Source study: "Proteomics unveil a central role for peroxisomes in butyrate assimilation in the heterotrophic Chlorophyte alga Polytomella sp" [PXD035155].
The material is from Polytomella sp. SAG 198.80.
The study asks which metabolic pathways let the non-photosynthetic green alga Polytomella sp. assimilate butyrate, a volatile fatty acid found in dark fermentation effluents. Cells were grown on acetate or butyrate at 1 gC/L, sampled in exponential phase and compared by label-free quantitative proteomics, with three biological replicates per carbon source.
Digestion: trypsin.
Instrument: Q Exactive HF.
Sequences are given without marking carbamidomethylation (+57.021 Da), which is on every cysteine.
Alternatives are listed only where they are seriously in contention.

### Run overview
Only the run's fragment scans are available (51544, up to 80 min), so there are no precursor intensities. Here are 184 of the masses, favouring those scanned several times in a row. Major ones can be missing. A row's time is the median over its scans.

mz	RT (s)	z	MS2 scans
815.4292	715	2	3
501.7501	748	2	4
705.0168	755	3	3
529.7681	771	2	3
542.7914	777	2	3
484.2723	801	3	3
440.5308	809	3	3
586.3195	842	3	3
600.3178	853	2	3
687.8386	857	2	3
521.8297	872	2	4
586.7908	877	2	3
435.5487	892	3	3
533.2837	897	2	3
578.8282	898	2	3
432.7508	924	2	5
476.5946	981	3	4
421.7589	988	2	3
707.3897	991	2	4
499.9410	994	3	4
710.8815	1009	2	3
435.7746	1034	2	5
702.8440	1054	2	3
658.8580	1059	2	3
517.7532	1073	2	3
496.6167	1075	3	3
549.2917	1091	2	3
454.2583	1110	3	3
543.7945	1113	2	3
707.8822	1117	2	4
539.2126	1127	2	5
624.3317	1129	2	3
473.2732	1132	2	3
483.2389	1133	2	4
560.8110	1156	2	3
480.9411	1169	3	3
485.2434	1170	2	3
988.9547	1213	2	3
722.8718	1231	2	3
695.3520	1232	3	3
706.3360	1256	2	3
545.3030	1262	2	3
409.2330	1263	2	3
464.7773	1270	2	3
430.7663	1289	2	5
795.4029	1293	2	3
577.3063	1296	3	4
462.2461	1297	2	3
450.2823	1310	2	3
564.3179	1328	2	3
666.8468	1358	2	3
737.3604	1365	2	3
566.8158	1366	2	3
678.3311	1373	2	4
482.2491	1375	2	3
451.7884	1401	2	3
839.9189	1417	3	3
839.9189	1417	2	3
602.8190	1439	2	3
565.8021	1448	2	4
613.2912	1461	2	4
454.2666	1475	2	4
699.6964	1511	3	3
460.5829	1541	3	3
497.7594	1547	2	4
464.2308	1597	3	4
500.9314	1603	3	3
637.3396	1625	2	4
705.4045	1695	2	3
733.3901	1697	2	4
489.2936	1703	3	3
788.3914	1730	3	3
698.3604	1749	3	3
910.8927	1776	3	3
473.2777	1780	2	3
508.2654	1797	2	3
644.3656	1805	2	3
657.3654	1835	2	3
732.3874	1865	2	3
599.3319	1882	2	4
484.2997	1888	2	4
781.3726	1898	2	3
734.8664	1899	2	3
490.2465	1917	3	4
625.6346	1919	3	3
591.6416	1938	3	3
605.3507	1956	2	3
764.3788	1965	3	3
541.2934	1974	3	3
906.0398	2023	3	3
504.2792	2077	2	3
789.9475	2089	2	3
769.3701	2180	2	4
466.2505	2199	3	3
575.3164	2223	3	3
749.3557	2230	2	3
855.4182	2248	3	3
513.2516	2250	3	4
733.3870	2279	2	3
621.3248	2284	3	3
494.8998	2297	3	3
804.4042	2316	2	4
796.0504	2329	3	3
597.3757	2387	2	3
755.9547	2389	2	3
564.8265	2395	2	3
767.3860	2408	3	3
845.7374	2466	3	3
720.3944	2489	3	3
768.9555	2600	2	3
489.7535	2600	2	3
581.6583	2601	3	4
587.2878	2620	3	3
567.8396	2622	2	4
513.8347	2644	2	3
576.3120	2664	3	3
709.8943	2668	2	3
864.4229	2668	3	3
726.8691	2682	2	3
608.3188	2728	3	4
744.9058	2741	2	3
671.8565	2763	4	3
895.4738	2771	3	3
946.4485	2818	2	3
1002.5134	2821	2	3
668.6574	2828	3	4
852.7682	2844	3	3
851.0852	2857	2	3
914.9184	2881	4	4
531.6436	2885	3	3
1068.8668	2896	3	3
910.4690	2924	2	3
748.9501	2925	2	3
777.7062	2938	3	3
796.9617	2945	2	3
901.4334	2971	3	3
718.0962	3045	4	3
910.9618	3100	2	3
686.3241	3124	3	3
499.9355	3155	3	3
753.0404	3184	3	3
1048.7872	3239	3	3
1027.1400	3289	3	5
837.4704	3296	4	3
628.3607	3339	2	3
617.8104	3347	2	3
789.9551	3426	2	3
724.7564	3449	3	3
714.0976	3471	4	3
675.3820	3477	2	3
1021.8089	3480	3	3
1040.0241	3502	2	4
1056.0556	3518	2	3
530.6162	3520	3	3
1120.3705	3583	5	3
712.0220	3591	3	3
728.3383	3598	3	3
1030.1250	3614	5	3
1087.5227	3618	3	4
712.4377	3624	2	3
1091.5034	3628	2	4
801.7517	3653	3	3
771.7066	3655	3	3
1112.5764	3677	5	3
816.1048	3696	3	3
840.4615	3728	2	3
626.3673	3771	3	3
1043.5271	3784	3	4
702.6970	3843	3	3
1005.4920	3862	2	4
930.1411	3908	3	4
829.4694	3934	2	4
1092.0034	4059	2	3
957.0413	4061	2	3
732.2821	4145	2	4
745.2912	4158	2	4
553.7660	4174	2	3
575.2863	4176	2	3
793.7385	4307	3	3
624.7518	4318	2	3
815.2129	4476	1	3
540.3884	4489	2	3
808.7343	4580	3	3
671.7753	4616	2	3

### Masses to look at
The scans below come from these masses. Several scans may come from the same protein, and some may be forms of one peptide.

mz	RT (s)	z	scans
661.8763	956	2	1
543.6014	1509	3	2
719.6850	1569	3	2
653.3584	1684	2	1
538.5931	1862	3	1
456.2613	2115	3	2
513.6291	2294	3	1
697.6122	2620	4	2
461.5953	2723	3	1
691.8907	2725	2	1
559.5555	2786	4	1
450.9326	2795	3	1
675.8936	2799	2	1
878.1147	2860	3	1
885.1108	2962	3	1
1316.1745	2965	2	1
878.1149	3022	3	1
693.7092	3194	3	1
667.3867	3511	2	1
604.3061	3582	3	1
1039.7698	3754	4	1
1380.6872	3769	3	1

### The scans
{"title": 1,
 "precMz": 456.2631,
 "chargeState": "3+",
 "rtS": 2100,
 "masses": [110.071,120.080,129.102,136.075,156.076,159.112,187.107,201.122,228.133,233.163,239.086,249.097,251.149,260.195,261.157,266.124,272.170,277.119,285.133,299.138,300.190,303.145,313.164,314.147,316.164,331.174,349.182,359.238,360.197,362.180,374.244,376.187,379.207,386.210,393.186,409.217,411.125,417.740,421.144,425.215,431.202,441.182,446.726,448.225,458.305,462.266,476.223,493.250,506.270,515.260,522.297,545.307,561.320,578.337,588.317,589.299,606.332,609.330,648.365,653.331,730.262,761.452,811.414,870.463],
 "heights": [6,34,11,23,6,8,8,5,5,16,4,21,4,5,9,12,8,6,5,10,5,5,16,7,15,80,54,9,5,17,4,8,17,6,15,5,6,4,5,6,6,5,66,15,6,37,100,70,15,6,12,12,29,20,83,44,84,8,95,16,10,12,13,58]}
Best match: QHLNLLSVIW[+15.9949]K
Posterior probability: 0.75
Other possibilities: none
Protein: Alpha-1,4 glucan phosphorylase (PPAR00522_LOCUS10682, A0A7S0V133, Polytomella parva), if the peptide is right
Fragment annotation: 476.223 is b4-NH3+; 648.365 is y5+; 606.332 is b5+; 588.317 is b5-H2O+; 331.174 is y2-H2O+; 493.250 is b4+; 349.182 is y2+; 462.266 is y3+; 249.097 is b2-NH3+; 578.337 is a5+; 379.207 is b3+; 362.180 is b3-NH3+; 316.164 is int. IW[+15.9949]; 761.452 is y6+; 266.124 is b2+; 129.102 is y1-H2O+; 159.112 is int. SV-CO; 187.107 is int. SV; 110.071 is Imm-H; 228.133 is int. LN; 300.190 is int. LSV; 201.122 is int. LS; 251.149 is int. HL

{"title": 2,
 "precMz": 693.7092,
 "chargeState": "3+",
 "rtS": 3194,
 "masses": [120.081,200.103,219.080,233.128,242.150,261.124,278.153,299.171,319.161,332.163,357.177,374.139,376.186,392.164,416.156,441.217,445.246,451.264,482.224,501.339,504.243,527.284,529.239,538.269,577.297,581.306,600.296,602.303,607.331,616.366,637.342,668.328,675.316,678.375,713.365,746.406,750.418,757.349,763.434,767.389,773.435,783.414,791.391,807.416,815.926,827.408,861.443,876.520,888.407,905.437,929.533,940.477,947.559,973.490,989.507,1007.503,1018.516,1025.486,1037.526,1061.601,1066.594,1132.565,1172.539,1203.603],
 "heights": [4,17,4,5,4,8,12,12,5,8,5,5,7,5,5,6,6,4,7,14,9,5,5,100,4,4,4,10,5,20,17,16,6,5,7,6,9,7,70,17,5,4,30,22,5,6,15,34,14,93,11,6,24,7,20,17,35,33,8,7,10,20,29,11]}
Best match: KLYGDDVNLNALFDIQIK
Posterior probability: 0.99
Other possibilities: none
Protein: Alpha-1,4 glucan phosphorylase (PPAR00522_LOCUS10682, A0A7S0V133, Polytomella parva)
Fragment annotation: 905.437 is b8+; 763.434 is y6+; 1018.516 is b9+; 876.520 is y7+; 791.391 is b7+; 947.559 is y8+; 616.366 is y5+; 1132.565 is b10+; 501.339 is y4+; 888.407 is b8-NH3+; 299.171 is int. LNA; 1203.603 is b11+; 929.533 is y8-H2O+; 602.303 is b11++; 504.243 is int. FDIQ; 1061.601 is y9+; 376.186 is int. LFD; 746.406 is y6-NH3+; 445.246 is b4-NH3+; 357.177 is int. DIQ; 120.081 is Imm-F; 242.150 is int. IQ; 577.297 is b5+

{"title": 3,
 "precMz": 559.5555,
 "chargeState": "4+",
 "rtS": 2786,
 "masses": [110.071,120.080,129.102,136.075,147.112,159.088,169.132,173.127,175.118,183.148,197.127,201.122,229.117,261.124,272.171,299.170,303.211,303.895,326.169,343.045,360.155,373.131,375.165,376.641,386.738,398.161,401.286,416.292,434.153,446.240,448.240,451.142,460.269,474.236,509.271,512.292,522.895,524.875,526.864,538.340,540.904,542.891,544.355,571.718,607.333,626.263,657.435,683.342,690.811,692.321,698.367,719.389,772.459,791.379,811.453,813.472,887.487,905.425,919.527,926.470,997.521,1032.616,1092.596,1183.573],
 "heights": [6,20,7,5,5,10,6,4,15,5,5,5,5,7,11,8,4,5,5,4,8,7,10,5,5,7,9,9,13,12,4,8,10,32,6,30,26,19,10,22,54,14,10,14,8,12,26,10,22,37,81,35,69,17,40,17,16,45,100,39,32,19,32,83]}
Compared with scan 2, this peptide measures about 156.09 Da heavier. Recurring here: that scan's b7+ and b8+. Shifted by that mass: that scan's y4+ to 657.435 (y5+ here), y5+ to 772.459 (y6+ here), y6+ to 919.527 (y7+ here), y7+ to 1032.616 (y8+ here).
Best match: KLYGDDVNLNALFDIQIKR
Posterior probability: 0.99
Other possibilities: none
Protein: Alpha-1,4 glucan phosphorylase (PPAR00522_LOCUS10682, A0A7S0V133, Polytomella parva)
Fragment annotation: 919.527 is y7+; 772.459 is y6+; 905.425 is b8+; 692.321 is b6+; 997.521 is y17++; 657.435 is y5+; 120.080 is Imm-F; 1032.616 is y8+; 791.379 is b7+; 887.487 is y15++; 175.118 is y1+; 446.240 is int. NALF; 544.355 is y4+; 460.269 is y7++; 416.292 is y3+; 299.170 is int. LNA; 451.142 is int. YGDD; 136.075 is Imm-Y; 386.738 is y6++; 303.211 is y2+

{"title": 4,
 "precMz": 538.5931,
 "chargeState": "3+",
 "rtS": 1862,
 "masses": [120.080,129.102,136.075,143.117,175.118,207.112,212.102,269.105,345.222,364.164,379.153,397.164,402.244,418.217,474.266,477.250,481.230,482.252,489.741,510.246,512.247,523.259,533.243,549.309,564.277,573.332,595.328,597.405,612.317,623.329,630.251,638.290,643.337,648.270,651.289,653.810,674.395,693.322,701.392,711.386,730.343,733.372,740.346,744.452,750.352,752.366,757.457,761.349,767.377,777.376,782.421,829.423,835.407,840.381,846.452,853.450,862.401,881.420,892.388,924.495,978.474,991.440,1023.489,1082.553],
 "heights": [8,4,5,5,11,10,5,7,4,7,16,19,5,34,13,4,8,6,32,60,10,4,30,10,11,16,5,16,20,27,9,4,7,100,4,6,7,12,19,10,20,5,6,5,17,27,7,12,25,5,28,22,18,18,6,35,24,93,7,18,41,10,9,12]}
Best match: HMQIIETIN[+0.9840]DGWR
Posterior probability: 0.99
Other possibilities: none
Protein: Alpha-1,4 glucan phosphorylase (PPAR00522_LOCUS10682, A0A7S0V133, Polytomella parva)
Fragment annotation: 648.270 is y5+; 510.246 is b4+; 418.217 is y3+; 533.243 is y4+; 752.366 is b6+; 623.329 is b5+; 862.401 is y7+; 730.343 is y12-NH3++; 397.164 is b3+; 835.407 is b7-H2O+; 379.153 is b3-H2O+; 761.349 is y6+; 175.118 is y1+; 991.440 is y8+; 269.105 is b2+; 482.252 is a4+

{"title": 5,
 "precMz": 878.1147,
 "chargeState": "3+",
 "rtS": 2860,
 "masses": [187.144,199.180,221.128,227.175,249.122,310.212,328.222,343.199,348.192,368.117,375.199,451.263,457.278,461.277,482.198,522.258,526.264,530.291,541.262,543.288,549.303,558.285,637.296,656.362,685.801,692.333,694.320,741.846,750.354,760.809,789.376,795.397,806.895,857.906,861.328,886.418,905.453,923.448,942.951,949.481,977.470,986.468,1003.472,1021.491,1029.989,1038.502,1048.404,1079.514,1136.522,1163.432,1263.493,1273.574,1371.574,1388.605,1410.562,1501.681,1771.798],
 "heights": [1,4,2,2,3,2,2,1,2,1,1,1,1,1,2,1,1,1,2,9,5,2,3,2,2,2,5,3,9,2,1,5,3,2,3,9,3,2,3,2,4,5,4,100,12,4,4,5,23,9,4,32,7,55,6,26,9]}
Best match: IITFVSSIGNVIN[+0.9840]HDPETNEYLR
Posterior probability: 0.95
Other possibilities: none
Protein: Alpha-1,4 glucan phosphorylase (PPAR00522_LOCUS10682, A0A7S0V133, Polytomella parva)
Fragment annotation: 1021.491 is y8+; 1388.605 is y11+; 1273.574 is y10+; 1501.681 is y12+; 1136.522 is y9+; 1029.989 is y18++; 1771.798 is y15+; 886.418 is y15++; 1371.574 is y11-NH3+; 1079.514 is y19++; 986.468 is y17++; 795.397 is y6+; 199.180 is a2+; 1003.472 is y8-H2O+; 977.470 is y17-H2O++; 942.951 is y16++; 249.122 is int. TF; 637.296 is y10++; 227.175 is b2+; 310.212 is b3-H2O+; 857.906 is y14++; 328.222 is b3+; 221.128 is int. TF-CO; 685.801 is y11-H2O++; 348.192 is int. TFV; 451.263 is y3+; 457.278 is b4-H2O+; 461.277 is int. ITFV; 368.117 is int. N[+0.9840]HD

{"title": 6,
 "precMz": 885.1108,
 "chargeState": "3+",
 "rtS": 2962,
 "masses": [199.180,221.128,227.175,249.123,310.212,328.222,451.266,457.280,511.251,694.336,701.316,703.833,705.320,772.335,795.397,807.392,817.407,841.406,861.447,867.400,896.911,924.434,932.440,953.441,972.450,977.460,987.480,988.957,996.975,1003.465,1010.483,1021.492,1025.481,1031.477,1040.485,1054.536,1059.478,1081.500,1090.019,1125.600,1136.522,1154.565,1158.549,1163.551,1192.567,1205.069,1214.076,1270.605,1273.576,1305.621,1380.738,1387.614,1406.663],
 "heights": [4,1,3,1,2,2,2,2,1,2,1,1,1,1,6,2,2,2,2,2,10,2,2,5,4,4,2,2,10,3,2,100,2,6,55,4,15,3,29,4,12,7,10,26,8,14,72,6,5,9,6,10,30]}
Best match: unassigned

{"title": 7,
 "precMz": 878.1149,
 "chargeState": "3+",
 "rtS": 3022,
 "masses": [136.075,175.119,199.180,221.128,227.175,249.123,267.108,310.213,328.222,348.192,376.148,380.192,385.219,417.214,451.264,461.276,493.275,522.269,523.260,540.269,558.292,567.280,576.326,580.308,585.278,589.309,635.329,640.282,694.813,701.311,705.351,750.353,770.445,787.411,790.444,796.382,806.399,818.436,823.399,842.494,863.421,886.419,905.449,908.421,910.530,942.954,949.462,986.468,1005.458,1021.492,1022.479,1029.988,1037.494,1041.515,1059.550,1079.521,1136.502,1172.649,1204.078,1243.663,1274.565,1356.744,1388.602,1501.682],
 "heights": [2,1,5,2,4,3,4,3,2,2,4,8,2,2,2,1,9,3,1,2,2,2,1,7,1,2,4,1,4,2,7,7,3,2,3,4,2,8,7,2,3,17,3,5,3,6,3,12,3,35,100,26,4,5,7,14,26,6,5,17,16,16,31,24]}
Same precursor as scan 5, but 3 min later. A modification may sit on another residue here, which would move the fragments between the two sites. Shared peaks include that scan's y3+, y11+, y12+, y15++, y16++, y17++, y18++ and y19++.
Best match: IITFVSSIGNVINHDPETN[+0.9840]EYLR
Posterior probability: 0.98
Other possibilities: none
Protein: Alpha-1,4 glucan phosphorylase (PPAR00522_LOCUS10682, A0A7S0V133, Polytomella parva)
Fragment annotation: 1022.479 is y8+; 1388.602 is y11+; 1029.988 is y18++; 1501.682 is y12+; 886.419 is y15++; 1274.565 is y10+; 1079.521 is y19++; 986.468 is y17++; 580.308 is y4+; 942.954 is y16++; 199.180 is a2+; 694.813 is y11++; 796.382 is y6+; 227.175 is b2+; 249.123 is int. TF; 1005.458 is y8-NH3+; 310.213 is b3-H2O+; 221.128 is int. TF-CO; 451.264 is y3+; 348.192 is int. TFV; 328.222 is b3+; 136.075 is Imm-Y; 175.119 is y1+; 461.276 is int. ITFV

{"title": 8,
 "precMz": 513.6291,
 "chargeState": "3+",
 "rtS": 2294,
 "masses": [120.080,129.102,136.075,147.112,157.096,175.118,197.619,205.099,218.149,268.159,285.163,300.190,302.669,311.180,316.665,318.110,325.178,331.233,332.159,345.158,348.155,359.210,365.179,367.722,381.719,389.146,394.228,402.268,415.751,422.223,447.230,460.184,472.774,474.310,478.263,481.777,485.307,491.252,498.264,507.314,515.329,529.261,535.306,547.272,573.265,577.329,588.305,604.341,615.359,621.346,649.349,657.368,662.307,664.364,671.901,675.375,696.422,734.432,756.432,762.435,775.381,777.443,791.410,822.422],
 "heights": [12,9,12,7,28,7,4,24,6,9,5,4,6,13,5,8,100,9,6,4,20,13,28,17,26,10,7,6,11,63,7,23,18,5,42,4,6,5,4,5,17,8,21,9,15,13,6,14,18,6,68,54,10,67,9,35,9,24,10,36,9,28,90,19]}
Best match: RQHLNLLSVIW[+31.9898]K
Posterior probability: 0.90
Other possibilities: none
Protein: Alpha-1,4 glucan phosphorylase (PPAR00522_LOCUS10682, A0A7S0V133, Polytomella parva)
Fragment annotation: 325.178 is b5++; 649.349 is b5+; 664.364 is y5+; 422.223 is b3+; 478.263 is y3+; 762.435 is b6+; 365.179 is y2+; 777.443 is y6+; 381.719 is b6++; 734.432 is a6+; 535.306 is b4+; 348.155 is y2-NH3+; 472.774 is b8-H2O++; 577.329 is y4+; 129.102 is y1-H2O+; 268.159 is b4++; 394.228 is a3+; 147.112 is y1+; 332.159 is int. IW[+31.9898]; 285.163 is b2+; 507.314 is a4+; 316.665 is b5-NH3++; 481.777 is b8++; 300.190 is int. LSV

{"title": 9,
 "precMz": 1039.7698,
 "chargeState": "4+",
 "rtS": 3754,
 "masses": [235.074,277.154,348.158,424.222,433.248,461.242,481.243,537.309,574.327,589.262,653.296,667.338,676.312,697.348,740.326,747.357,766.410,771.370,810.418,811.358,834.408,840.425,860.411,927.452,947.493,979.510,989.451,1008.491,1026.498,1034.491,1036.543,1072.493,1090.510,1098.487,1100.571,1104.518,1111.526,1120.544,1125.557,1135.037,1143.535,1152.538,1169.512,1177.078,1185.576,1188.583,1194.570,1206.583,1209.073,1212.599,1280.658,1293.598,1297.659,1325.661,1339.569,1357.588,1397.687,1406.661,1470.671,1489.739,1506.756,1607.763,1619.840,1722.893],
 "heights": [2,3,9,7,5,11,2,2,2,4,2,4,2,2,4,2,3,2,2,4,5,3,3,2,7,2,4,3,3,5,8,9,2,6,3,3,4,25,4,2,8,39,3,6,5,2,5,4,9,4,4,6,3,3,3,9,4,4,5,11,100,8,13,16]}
Best match: LYFLPDYNVSLAETIIPAAELSQHISTAGTEASGTSNM[+15.9949]K
Posterior probability: 0.90
Other possibilities: none
Protein: Alpha-1,4 glucan phosphorylase (PPAR00522_LOCUS10682, A0A7S0V133, Polytomella parva)
Fragment annotation: 1152.538 is y23++; 1120.544 is y23-CH4SO++; 1722.893 is b15-NH3+; 1357.588 is y14+; 1209.073 is y24++; 1143.535 is y23-H2O++; 424.222 is b3+; 1098.487 is y11+; 1177.078 is y24-CH4SO++; 1293.598 is y14-CH4SO+; 1470.671 is y15+; 1194.570 is b10-H2O+; 740.326 is y7+; 1212.599 is b10+; 1125.557 is b9+; 589.262 is int. PDYNV; 811.358 is y8+; 277.154 is b2+; 1169.512 is y12+; 1325.661 is b11+; 1008.491 is b8-H2O+; 1339.569 is y14-H2O+; 1026.498 is b8+; 747.357 is y8-CH4SO+; 653.296 is y6+; 537.309 is b4+
Probable second peptide in the scan: SM[+15.9949]LIIPEMIGNVVSVYNGK, 2+, precursor 1040.54. Ions: 235.074 is b2+; 348.158 is b3+; 461.242 is b4+; 481.243 is y4+; 574.327 is b5+; 667.338 is y6+; 766.410 is y7+; 1036.543 is y10+; 1280.658 is y12+; 1506.756 is y14+; 1619.840 is y15+

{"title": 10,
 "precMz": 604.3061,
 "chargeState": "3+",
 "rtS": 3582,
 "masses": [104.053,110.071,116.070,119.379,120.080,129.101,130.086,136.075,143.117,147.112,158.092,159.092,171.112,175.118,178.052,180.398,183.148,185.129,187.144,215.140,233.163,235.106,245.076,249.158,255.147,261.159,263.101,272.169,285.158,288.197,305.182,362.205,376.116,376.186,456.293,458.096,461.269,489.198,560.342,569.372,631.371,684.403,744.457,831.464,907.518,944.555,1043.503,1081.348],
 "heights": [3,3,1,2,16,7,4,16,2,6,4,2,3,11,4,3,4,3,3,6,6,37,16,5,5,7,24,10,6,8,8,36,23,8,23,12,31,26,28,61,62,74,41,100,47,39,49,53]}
Best match: DEMLVNMAYLAVVGGTK
Posterior probability: 0.99
Other possibilities: none
Protein: Alpha-1,4 glucan phosphorylase (PPAR00522_LOCUS10682, A0A7S0V133, Polytomella parva)
Fragment annotation: 631.371 is y7+; 907.518 is y9+; 744.457 is y8+; 362.205 is y4+; 461.269 is y5+; 560.342 is y6+; 489.198 is b4+; 376.116 is b3+; 136.075 is Imm-Y; 245.076 is b2+; 305.182 is y3+; 129.101 is y1-H2O+; 147.112 is y1+; 130.086 is y1-NH3+; 104.053 is Imm-M; 116.070 is y2-NH3++

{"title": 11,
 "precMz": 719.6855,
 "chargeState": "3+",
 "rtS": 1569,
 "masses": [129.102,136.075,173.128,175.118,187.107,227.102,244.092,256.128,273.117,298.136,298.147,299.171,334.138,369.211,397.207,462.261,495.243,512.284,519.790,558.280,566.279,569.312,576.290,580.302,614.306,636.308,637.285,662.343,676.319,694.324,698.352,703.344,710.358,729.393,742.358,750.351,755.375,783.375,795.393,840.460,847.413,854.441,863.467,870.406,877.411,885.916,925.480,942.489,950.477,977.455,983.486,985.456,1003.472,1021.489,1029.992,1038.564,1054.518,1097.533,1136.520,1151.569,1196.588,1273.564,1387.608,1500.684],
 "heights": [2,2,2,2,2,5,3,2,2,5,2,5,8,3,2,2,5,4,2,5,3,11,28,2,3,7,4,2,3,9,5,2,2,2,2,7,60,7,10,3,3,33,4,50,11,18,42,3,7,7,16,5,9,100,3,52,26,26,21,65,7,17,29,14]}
Against scan 5, this peptide measures about 475.29 Da lighter. The peaks in common include that scan's y6+, y8+, y9+, y10+ and y10++.
Best match: VSSIGNVINHDPETNEYLR
Posterior probability: 0.99
Other possibilities: none
Protein: Alpha-1,4 glucan phosphorylase (PPAR00522_LOCUS10682, A0A7S0V133, Polytomella parva)
Fragment annotation: 1021.489 is y8+; 1387.608 is y11+; 1136.520 is y9+; 885.916 is y15++; 1273.564 is y10+; 1500.684 is y12+; 877.411 is y15-NH3++; 795.393 is y6+; 694.324 is y11++; 1003.472 is y8-H2O+; 977.455 is y17-NH3++; 558.280 is b6+; 637.285 is y10++; 369.211 is b4-H2O+; 256.128 is b3-H2O+; 175.118 is y1+; 580.302 is y4+; 136.075 is Imm-Y; 187.107 is b2+

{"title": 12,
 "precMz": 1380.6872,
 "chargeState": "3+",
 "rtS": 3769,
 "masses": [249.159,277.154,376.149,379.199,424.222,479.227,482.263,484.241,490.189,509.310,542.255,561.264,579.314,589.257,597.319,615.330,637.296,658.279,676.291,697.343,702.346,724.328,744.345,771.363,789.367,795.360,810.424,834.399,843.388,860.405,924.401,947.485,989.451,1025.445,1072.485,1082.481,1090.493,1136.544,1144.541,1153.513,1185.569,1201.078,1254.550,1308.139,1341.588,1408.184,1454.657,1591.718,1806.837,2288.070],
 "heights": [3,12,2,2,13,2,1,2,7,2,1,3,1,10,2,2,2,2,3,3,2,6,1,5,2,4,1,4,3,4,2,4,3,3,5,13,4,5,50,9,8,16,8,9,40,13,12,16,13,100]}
Against scan 9, the neutral mass is about 16.01 Da lighter. Recurring here: that scan's b2+ and b3+. Moved by the same mass: scan 9's y6+ to 637.296, y7+ to 724.328, y8+ to 795.360, y11+ to 1082.481, y12+ to 1153.513.
Best match: LYFLPDYNVSLAETIIPAAELSQHISTAGTEASGTSNMK
Posterior probability: 0.99
Other possibilities: none
Protein: Alpha-1,4 glucan phosphorylase (PPAR00522_LOCUS10682, A0A7S0V133, Polytomella parva)
Fragment annotation: 2288.070 is y23+; 1144.541 is y23++; 1341.588 is y14+; 1591.718 is y16+; 1201.078 is y24++; 1082.481 is y11+; 1806.837 is y18+; 424.222 is b3+; 1408.184 is y28++; 1454.657 is y15+; 277.154 is b2+; 589.257 is int. PDYNV; 1308.139 is y26++; 1153.513 is y12+; 1254.550 is y13+; 490.189 is int. PDYN; 724.328 is y7+; 860.405 is y17++; 795.360 is y8+; 249.159 is a2+; 676.291 is int. PDYNVS; 1025.445 is y10+; 637.296 is y6+; 924.401 is y9+; 376.149 is int. PDY; 479.227 is y4+

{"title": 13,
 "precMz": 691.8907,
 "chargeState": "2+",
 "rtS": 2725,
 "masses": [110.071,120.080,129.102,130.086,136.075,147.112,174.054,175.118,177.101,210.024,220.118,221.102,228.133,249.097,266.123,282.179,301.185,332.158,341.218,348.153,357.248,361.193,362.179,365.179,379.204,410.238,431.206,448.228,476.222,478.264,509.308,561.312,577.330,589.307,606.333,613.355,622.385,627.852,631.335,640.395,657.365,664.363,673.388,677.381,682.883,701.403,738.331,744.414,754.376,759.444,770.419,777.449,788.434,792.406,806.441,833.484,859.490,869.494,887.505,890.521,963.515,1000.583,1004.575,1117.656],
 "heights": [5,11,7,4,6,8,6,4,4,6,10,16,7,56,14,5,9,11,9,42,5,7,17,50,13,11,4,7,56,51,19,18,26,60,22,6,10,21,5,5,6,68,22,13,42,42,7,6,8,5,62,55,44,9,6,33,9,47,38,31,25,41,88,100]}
Relative to scan 8, the neutral mass is about 156.10 Da lighter. Recurring here: scan 8's y1+, y2+, y3+, y4+, y5+ and y6+. Moved by the same mass: that scan's b3+ to 266.123 (b2+ here), b4+ to 379.204 (b3+ here), b6+ to 606.333 (b5+ here).
Best match: QHLNLLSVIW[+31.9898]K
Posterior probability: 0.90
Other possibilities: none
Protein: Alpha-1,4 glucan phosphorylase (PPAR00522_LOCUS10682, A0A7S0V133, Polytomella parva)
Fragment annotation: 1117.656 is y9+; 1004.575 is y8+; 664.363 is y5+; 589.307 is b5-NH3+; 476.222 is b4-NH3+; 249.097 is b2-NH3+; 777.449 is y6+; 478.264 is y3+; 365.179 is y2+; 788.434 is b7-H2O+; 682.883 is prec-H2O++; 348.153 is y2-NH3+; 701.403 is b6-H2O+; 1000.583 is b9-H2O+; 887.505 is b8-H2O+; 890.521 is y7+; 577.330 is y4+; 606.333 is b5+; 362.179 is b3-NH3+; 266.123 is b2+; 379.204 is b3+; 332.158 is int. IW[+31.9898]; 341.218 is int. LNL; 147.112 is y1+; 228.133 is int. LN; 361.193 is b3-H2O+; 129.102 is y1-H2O+; 806.441 is b7+; 759.444 is y6-H2O+; 110.071 is Imm-H; 130.086 is y1-NH3+

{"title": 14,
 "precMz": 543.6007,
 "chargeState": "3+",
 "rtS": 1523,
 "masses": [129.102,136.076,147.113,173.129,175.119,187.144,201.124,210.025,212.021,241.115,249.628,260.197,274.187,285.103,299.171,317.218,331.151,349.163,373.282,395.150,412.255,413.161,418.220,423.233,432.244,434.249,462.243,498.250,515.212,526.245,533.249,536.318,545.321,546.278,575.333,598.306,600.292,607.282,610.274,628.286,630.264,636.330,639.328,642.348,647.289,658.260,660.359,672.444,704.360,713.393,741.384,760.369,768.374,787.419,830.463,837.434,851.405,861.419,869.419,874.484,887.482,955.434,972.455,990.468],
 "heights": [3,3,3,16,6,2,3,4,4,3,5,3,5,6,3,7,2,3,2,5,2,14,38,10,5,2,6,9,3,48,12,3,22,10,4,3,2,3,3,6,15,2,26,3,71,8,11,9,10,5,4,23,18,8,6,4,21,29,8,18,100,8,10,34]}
Compared with scan 4, the neutral mass is about 15.02 Da heavier. The peaks in common include that scan's y1+, y3+ and y4+.
Best match: HM[+15.9949]QIIETINDGWR
Posterior probability: 0.99
Other possibilities: none
Protein: Alpha-1,4 glucan phosphorylase (PPAR00522_LOCUS10682, A0A7S0V133, Polytomella parva)
Fragment annotation: 647.289 is y5+; 526.245 is b4+; 418.220 is y3+; 990.468 is y8+; 861.419 is y7+; 639.328 is b5+; 760.369 is y6+; 851.405 is b7-H2O+; 768.374 is b6+; 630.264 is y5-NH3+; 413.161 is b3+; 533.249 is y4+; 972.455 is y8-H2O+; 498.250 is a4+; 869.419 is b7+; 285.103 is b2+; 175.119 is y1+; 462.243 is b4-CH4SO+; 395.150 is b3-H2O+; 575.333 is b5-CH4SO+; 349.163 is b3-CH4SO+

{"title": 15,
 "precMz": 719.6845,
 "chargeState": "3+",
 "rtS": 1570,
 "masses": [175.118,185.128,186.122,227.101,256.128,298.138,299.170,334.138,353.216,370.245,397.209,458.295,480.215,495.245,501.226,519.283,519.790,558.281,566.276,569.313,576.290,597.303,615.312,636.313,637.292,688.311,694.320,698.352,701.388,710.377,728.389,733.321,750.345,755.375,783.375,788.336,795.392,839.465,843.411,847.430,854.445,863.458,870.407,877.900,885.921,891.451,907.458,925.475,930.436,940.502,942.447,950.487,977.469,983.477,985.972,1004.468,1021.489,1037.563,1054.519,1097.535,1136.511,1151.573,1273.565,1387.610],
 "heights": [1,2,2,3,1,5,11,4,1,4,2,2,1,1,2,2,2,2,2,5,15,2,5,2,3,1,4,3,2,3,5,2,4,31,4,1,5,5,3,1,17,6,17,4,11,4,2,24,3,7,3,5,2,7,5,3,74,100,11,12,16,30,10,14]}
The same precursor as scan 11 and at about the same time. Recurring here: scan 11's y6+, y8+, y9+, y10+, y10++, y11+, y11++ and y15++.
Best match: VSSIGNVINHDPETNEYLR
Posterior probability: 0.99
Other possibilities: none
Protein: Alpha-1,4 glucan phosphorylase (PPAR00522_LOCUS10682, A0A7S0V133, Polytomella parva)
Fragment annotation: 1021.489 is y8+; 1136.511 is y9+; 1387.610 is y11+; 885.921 is y15++; 1273.565 is y10+; 985.972 is y17++; 795.392 is y6+; 694.320 is y11++; 942.447 is y16++; 1004.468 is y8-NH3+; 637.292 is y10++; 977.469 is y17-NH3++; 558.281 is b6+; 480.215 is int. INHD; 256.128 is b3-H2O+; 175.118 is y1+

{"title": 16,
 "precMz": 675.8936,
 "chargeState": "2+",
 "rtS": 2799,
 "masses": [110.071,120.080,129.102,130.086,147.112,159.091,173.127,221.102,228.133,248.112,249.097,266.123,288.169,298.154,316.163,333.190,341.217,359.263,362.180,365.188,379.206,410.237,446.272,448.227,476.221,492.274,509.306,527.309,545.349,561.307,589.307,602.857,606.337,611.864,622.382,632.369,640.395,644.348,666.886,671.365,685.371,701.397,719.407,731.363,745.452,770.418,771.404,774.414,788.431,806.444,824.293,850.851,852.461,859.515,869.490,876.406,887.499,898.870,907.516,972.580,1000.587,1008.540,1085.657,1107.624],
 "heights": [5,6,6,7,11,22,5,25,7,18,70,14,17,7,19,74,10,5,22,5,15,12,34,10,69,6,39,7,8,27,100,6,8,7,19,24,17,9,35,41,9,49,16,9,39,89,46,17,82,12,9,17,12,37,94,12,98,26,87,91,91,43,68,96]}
Compared with scan 13, the neutral mass is about 31.99 Da lighter. Recurring here: that scan's b2+, b3+, b5+, b7+ and y1+. Shifted by that mass: that scan's y2+ to 333.190, y3+ to 446.272, y5+ to 632.369, y6+ to 745.452, y8+ to 972.580.
Best match: QHLNLLSVIWK
Posterior probability: 0.99
Other possibilities: none
Protein: Alpha-1,4 glucan phosphorylase (PPAR00522_LOCUS10682, A0A7S0V133, Polytomella parva)
Fragment annotation: 589.307 is b5-NH3+; 887.499 is b8-H2O+; 972.580 is y8+; 1000.587 is b9-H2O+; 788.431 is b7-H2O+; 333.190 is y2+; 249.097 is b2-NH3+; 476.221 is b4-NH3+; 1085.657 is y9+; 701.397 is b6-H2O+; 745.452 is y6+; 666.886 is prec-H2O++; 446.272 is y3+; 632.369 is y5+; 159.091 is Imm-W; 362.180 is b3-NH3+; 316.163 is y2-NH3+; 248.112 is b2-H2O+; 719.407 is b6+; 379.206 is b3+; 266.123 is b2+; 806.444 is b7+; 147.112 is y1+; 341.217 is int. LNL; 606.337 is b5+; 611.864 is y10++; 228.133 is int. LN; 130.086 is y1-NH3+; 129.102 is y1-H2O+; 602.857 is y10-H2O++; 110.071 is Imm-H; 365.188 is int. HLN

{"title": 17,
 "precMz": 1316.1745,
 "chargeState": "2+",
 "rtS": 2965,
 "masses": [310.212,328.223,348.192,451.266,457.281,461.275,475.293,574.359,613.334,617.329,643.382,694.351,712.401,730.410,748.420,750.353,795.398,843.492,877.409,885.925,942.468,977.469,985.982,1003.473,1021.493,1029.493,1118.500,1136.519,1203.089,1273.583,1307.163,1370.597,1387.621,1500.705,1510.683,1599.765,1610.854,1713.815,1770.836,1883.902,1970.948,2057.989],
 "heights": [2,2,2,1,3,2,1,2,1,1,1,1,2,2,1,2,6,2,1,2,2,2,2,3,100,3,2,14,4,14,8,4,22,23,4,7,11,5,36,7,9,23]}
Against scan 5, this peptide measures about 0.99 Da lighter. Recurring here: that scan's b3+, y3+, y6+, y8+, y9+ and y10+. Shifted by that mass, divided by the ion's charge: scan 5's y11+ to 1387.621, y12+ to 1500.705, y15+ to 1770.836, y15++ to 885.925, y16++ to 942.468.
Best match: IITFVSSIGNVINHDPETNEYLR
Posterior probability: 0.99
Other possibilities: none
Protein: Alpha-1,4 glucan phosphorylase (PPAR00522_LOCUS10682, A0A7S0V133, Polytomella parva)
Fragment annotation: 1021.493 is y8+; 1770.836 is y15+; 2057.989 is y18+; 1500.705 is y12+; 1387.621 is y11+; 1136.519 is y9+; 1273.583 is y10+; 1610.854 is b15+; 1970.948 is y17+; 1307.163 is prec-H2O++; 1599.765 is y13+; 795.398 is y6+; 1713.815 is y14+; 1370.597 is y11-NH3+; 1203.089 is y21++; 457.281 is b4-H2O+; 1029.493 is y18++; 977.469 is y17-NH3++; 461.275 is int. ITFV; 885.925 is y15++; 574.359 is b5+; 328.223 is b3+; 1118.500 is y9-H2O+; 730.410 is b7-H2O+; 985.982 is y17++; 843.492 is b8-H2O+; 942.468 is y16++; 310.212 is b3-H2O+; 348.192 is int. TFV; 475.293 is b4+; 451.266 is y3+; 877.409 is y15-NH3++; 694.351 is y5+; 748.420 is b7+; 643.382 is b6-H2O+

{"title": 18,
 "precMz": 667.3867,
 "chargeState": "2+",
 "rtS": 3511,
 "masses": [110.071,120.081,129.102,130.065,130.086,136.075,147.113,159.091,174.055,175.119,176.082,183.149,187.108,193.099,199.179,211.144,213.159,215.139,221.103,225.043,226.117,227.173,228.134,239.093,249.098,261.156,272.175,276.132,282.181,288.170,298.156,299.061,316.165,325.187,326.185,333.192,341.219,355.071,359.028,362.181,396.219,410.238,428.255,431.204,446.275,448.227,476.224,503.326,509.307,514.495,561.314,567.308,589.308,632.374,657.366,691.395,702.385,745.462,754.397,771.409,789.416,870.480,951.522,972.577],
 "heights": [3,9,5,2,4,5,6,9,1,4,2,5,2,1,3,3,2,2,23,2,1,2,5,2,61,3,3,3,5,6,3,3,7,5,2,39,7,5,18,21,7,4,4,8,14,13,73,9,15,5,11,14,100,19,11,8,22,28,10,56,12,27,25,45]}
Compared with scan 16, the neutral mass is about 17.01 Da lighter. The peaks in common include scan 16's y1+, y2+, y3+, y5+, y6+ and y8+. Shifted by that mass: scan 16's b6+ to 702.385, b7+ to 789.416.
Best match: [-17.0265]-QHLNLLSVIWK
Posterior probability: 0.99
Other possibilities: none
Protein: Alpha-1,4 glucan phosphorylase (PPAR00522_LOCUS10682, A0A7S0V133, Polytomella parva)
Fragment annotation: 589.308 is b5+; 476.224 is b4+; 249.098 is b2+; 771.409 is b7-H2O+; 972.577 is y8+; 333.192 is y2+; 745.462 is y6+; 870.480 is b8-H2O+; 221.103 is a2+; 702.385 is b6+; 362.181 is b3+; 632.374 is y5+; 446.275 is y3+; 448.227 is a4+; 789.416 is b7+; 561.314 is a5+; 159.091 is Imm-W; 341.219 is int. LNL; 316.165 is y2-NH3+; 147.113 is y1+; 228.134 is int. LN; 129.102 is y1-H2O+; 130.086 is y1-NH3+; 199.179 is int. LL-CO; 110.071 is Imm-H; 187.108 is int. SV; 227.173 is int. LL; 213.159 is int. VI

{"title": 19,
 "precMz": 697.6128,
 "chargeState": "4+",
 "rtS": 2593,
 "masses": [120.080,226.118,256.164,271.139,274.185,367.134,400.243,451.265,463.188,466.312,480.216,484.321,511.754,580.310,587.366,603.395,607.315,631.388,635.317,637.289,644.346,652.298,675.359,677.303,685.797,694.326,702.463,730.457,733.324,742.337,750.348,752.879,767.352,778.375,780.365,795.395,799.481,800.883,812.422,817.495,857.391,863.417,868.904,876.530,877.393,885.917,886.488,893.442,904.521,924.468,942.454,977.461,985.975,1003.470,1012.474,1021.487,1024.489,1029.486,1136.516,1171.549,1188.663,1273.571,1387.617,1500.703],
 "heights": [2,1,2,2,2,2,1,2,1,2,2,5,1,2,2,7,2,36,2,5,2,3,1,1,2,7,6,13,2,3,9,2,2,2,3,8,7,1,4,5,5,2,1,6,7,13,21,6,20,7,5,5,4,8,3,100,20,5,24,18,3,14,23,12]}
Compared with scan 17, this peptide measures about 156.09 Da heavier. Shared peaks include scan 17's y9+, y10+, y11+, y12+, y15++, y16++, y17++ and y18++. Shifted by that mass: that scan's b3+ to 484.321 (b4+ here), b4+ to 631.388 (b5+ here), b5+ to 730.457 (b6+ here), b7+ to 904.521 (b8+ here).
Best match: RIITFVSSIGNVINHDPETNEYLR
Posterior probability: 0.99
Other possibilities: none
Protein: Alpha-1,4 glucan phosphorylase (PPAR00522_LOCUS10682, A0A7S0V133, Polytomella parva)
Fragment annotation: 1021.487 is y8+; 631.388 is b5+; 1136.516 is y9+; 1387.617 is y11+; 904.521 is b8+; 1273.571 is y10+; 730.457 is b6+; 885.917 is y15++; 1500.703 is y12+; 795.395 is y6+; 1003.470 is y8-H2O+; 799.481 is b7-H2O+; 603.395 is a5+; 876.530 is a8+; 702.463 is a6+; 942.454 is y16++; 817.495 is b7+; 977.461 is y17-NH3++; 1029.486 is y18++; 637.289 is y10++; 484.321 is b4+; 985.975 is y17++; 1188.663 is b11+; 742.337 is y12-NH3++; 466.312 is b4-H2O+; 778.375 is y6-NH3+; 580.310 is y4+; 451.265 is y3+; 120.080 is Imm-F; 480.216 is int. INHD; 685.797 is y11-NH3++; 367.134 is int. NHD; 271.139 is int. GNV; 400.243 is b7-H2O++

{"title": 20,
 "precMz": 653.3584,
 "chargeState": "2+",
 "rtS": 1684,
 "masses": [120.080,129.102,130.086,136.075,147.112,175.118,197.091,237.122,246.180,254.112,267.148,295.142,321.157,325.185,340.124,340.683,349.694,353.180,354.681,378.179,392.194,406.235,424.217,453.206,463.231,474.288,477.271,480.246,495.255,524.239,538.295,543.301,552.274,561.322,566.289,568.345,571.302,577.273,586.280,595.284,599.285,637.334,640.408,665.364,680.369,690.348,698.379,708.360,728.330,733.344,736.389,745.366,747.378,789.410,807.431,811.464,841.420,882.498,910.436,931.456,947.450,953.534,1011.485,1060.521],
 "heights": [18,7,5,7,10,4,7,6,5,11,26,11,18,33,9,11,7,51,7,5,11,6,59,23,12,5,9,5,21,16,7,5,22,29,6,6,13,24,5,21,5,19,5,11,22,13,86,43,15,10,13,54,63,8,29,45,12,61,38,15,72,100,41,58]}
Best match: VN[-17.0265]GVAAIHSDIVK
Posterior probability: 0.70
Other possibilities: none
Protein: Alpha-1,4 glucan phosphorylase (PPAR00522_LOCUS10682, A0A7S0V133, Polytomella parva), if the peptide is right
Fragment annotation: 953.534 is y9+; 698.379 is y6+; 947.450 is b10+; 882.498 is y8+; 424.217 is b5+; 353.180 is b4+; 811.464 is y7+; 325.185 is a4+; 561.322 is y5+; 453.206 is int. IHSD; 680.369 is y6-H2O+; 495.255 is b6+; 571.302 is b12-H2O++; 254.112 is b3+; 147.112 is y1+; 340.124 is int. HSD; 477.271 is y9++; 129.102 is y1-H2O+; 349.694 is y6++; 197.091 is b2+; 406.235 is y7++; 474.288 is y4+; 130.086 is y1-NH3+; 246.180 is y2+

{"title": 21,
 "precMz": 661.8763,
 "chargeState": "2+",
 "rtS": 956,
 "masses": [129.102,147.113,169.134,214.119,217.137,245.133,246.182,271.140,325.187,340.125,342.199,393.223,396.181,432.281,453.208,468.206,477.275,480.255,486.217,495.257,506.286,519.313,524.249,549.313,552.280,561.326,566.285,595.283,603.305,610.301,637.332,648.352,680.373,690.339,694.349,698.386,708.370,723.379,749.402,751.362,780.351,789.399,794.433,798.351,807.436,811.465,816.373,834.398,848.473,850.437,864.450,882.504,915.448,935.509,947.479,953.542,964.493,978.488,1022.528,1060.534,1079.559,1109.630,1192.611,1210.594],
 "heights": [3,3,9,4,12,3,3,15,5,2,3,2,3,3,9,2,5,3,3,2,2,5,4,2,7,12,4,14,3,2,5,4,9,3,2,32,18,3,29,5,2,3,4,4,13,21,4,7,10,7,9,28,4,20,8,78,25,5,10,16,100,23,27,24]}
Best match: VNGVAAIHSDIVK
Posterior probability: 0.99
Other possibilities: none
Protein: Alpha-1,4 glucan phosphorylase (PPAR00522_LOCUS10682, A0A7S0V133, Polytomella parva)
Fragment annotation: 953.542 is y9+; 698.386 is y6+; 882.504 is y8+; 964.493 is b10+; 1109.630 is y11+; 811.465 is y7+; 1060.534 is b11-NH3+; 271.140 is b3+; 561.326 is y5+; 453.208 is int. IHSD; 680.373 is y6-H2O+; 477.275 is y9++; 214.119 is b2+; 129.102 is y1-H2O+; 246.182 is y2+; 147.113 is y1+; 340.125 is int. HSD; 393.223 is int. AAIH; 495.257 is b6-NH3+

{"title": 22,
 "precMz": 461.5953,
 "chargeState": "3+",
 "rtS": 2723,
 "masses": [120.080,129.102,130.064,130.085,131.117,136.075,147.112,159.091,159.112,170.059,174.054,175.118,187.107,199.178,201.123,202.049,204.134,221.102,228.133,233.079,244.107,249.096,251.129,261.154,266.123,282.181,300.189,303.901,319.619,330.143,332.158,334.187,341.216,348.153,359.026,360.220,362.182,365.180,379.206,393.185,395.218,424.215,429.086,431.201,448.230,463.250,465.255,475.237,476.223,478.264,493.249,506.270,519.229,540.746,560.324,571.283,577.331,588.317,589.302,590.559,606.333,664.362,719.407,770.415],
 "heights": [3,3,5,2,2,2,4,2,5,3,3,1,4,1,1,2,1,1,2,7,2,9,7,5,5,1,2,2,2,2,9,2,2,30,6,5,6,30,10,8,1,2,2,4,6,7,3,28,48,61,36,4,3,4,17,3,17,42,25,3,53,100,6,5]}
Same neutral mass as scan 13, in a different charge state and at about the same time. The peaks in common include scan 13's b2+, b3+, b5+, y1+, y2+, y3+, y4+ and y5+.
Best match: QHLNLLSVIW[+31.9898]K
Posterior probability: 0.90
Other possibilities: none
Protein: Alpha-1,4 glucan phosphorylase (PPAR00522_LOCUS10682, A0A7S0V133, Polytomella parva)
Fragment annotation: 664.362 is y5+; 478.264 is y3+; 606.333 is b5+; 476.223 is b4-NH3+; 588.317 is b5-H2O+; 493.249 is b4+; 365.180 is y2+; 348.153 is y2-NH3+; 475.237 is b4-H2O+; 589.302 is b5-NH3+; 577.331 is y4+; 379.206 is b3+; 249.096 is b2-NH3+; 332.158 is int. IW[+31.9898]; 362.182 is b3-NH3+; 266.123 is b2+; 159.112 is int. SV-CO; 187.107 is int. SV; 147.112 is y1+; 129.102 is y1-H2O+; 465.255 is a4+; 341.216 is int. LNL; 300.189 is int. LSV; 130.085 is y1-NH3+; 159.091 is Imm-W; 228.133 is int. LN; 282.181 is int. LSV-H2O; 395.218 is b7-NH3++; 201.123 is int. LS

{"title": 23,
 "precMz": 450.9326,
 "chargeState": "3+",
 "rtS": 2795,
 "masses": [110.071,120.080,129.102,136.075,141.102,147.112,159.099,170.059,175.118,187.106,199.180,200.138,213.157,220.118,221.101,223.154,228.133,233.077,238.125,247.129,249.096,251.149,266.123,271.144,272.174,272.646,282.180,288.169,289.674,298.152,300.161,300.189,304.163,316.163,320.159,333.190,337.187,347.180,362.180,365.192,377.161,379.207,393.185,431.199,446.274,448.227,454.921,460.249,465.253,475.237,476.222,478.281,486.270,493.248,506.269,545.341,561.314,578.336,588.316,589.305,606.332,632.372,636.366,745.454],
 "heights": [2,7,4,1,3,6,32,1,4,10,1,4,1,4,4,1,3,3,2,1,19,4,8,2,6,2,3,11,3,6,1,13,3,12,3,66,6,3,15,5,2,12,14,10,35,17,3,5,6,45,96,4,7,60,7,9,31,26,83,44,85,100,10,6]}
The same neutral mass as scan 16, at another charge and at about the same time. Recurring here: scan 16's b2+, b3+, b5+, y1+, y2+, y3+, y5+ and y6+.
Best match: QHLNLLSVIWK
Posterior probability: 0.99
Other possibilities: none
Protein: Alpha-1,4 glucan phosphorylase (PPAR00522_LOCUS10682, A0A7S0V133, Polytomella parva)
Fragment annotation: 632.372 is y5+; 476.222 is b4-NH3+; 606.332 is b5+; 588.316 is b5-H2O+; 333.190 is y2+; 493.248 is b4+; 475.237 is b4-H2O+; 589.305 is b5-NH3+; 446.274 is y3+; 578.336 is a5+; 249.096 is b2-NH3+; 362.180 is b3-NH3+; 300.189 is int. LSV; 379.207 is b3+; 316.163 is y2-NH3+; 187.106 is int. SV; 545.341 is y4+; 266.123 is b2+; 486.270 is int. SVIW; 745.454 is y6+; 465.253 is a4+; 147.112 is y1+; 365.192 is int. HLN; 478.281 is y8-NH3++; 200.138 is int. LN-CO; 129.102 is y1-H2O+; 251.149 is int. HL; 228.133 is int. LN; 282.180 is int. LSV-H2O; 110.071 is Imm-H; 238.125 is b4-H2O++; 213.157 is int. VI; 247.129 is b4++; 223.154 is int. HL-CO

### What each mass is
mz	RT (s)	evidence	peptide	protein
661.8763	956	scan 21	VNGVAAIHSDIVK	Alpha-1,4 glucan phosphorylase (A0A7S0V133)
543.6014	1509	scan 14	HM[+15.9949]QIIETINDGWR	Alpha-1,4 glucan phosphorylase (A0A7S0V133)
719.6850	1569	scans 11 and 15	VSSIGNVINHDPETNEYLR	Alpha-1,4 glucan phosphorylase (A0A7S0V133)
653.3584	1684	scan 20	VN[-17.0265]GVAAIHSDIVK (uncertain)	Alpha-1,4 glucan phosphorylase (A0A7S0V133), if the peptide is right
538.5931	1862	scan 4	HMQIIETIN[+0.9840]DGWR	Alpha-1,4 glucan phosphorylase (A0A7S0V133)
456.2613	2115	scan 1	QHLNLLSVIW[+15.9949]K (uncertain)	Alpha-1,4 glucan phosphorylase (A0A7S0V133), if the peptide is right
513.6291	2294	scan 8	RQHLNLLSVIW[+31.9898]K	Alpha-1,4 glucan phosphorylase (A0A7S0V133)
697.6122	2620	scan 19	RIITFVSSIGNVINHDPETNEYLR	Alpha-1,4 glucan phosphorylase (A0A7S0V133)
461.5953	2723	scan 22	QHLNLLSVIW[+31.9898]K	Alpha-1,4 glucan phosphorylase (A0A7S0V133)
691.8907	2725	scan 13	QHLNLLSVIW[+31.9898]K	Alpha-1,4 glucan phosphorylase (A0A7S0V133)
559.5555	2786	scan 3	KLYGDDVNLNALFDIQIKR	Alpha-1,4 glucan phosphorylase (A0A7S0V133)
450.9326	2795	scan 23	QHLNLLSVIWK	Alpha-1,4 glucan phosphorylase (A0A7S0V133)
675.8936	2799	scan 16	QHLNLLSVIWK	Alpha-1,4 glucan phosphorylase (A0A7S0V133)
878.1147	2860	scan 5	IITFVSSIGNVIN[+0.9840]HDPETNEYLR	Alpha-1,4 glucan phosphorylase (A0A7S0V133)
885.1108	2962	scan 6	unknown	-
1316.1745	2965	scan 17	IITFVSSIGNVINHDPETNEYLR	Alpha-1,4 glucan phosphorylase (A0A7S0V133)
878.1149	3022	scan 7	IITFVSSIGNVINHDPETN[+0.9840]EYLR	Alpha-1,4 glucan phosphorylase (A0A7S0V133)
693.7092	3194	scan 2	KLYGDDVNLNALFDIQIK	Alpha-1,4 glucan phosphorylase (A0A7S0V133)
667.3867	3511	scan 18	[-17.0265]-QHLNLLSVIWK	Alpha-1,4 glucan phosphorylase (A0A7S0V133)
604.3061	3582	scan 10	DEMLVNMAYLAVVGGTK	Alpha-1,4 glucan phosphorylase (A0A7S0V133)
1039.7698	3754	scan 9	LYFLPDYNVSLAETIIPAAELSQHISTAGTEASGTSNM[+15.9949]K	Alpha-1,4 glucan phosphorylase (A0A7S0V133)
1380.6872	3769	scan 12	LYFLPDYNVSLAETIIPAAELSQHISTAGTEASGTSNMK	Alpha-1,4 glucan phosphorylase (A0A7S0V133)

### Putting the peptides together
- Scans 2, 3, 4, 5, 7, 8, 9, 10, 11, 12, 13, 14, 15, 16, 17, 18, 19, 21, 22 and 23: 11 peptides of Alpha-1,4 glucan phosphorylase (PPAR00522_LOCUS10682, A0A7S0V133, Polytomella parva). These scans cover residues 432-444, 478-507, 595-613, 619-630 and 665-727 of its 879 residues. Scans 1 and 20 may belong here too.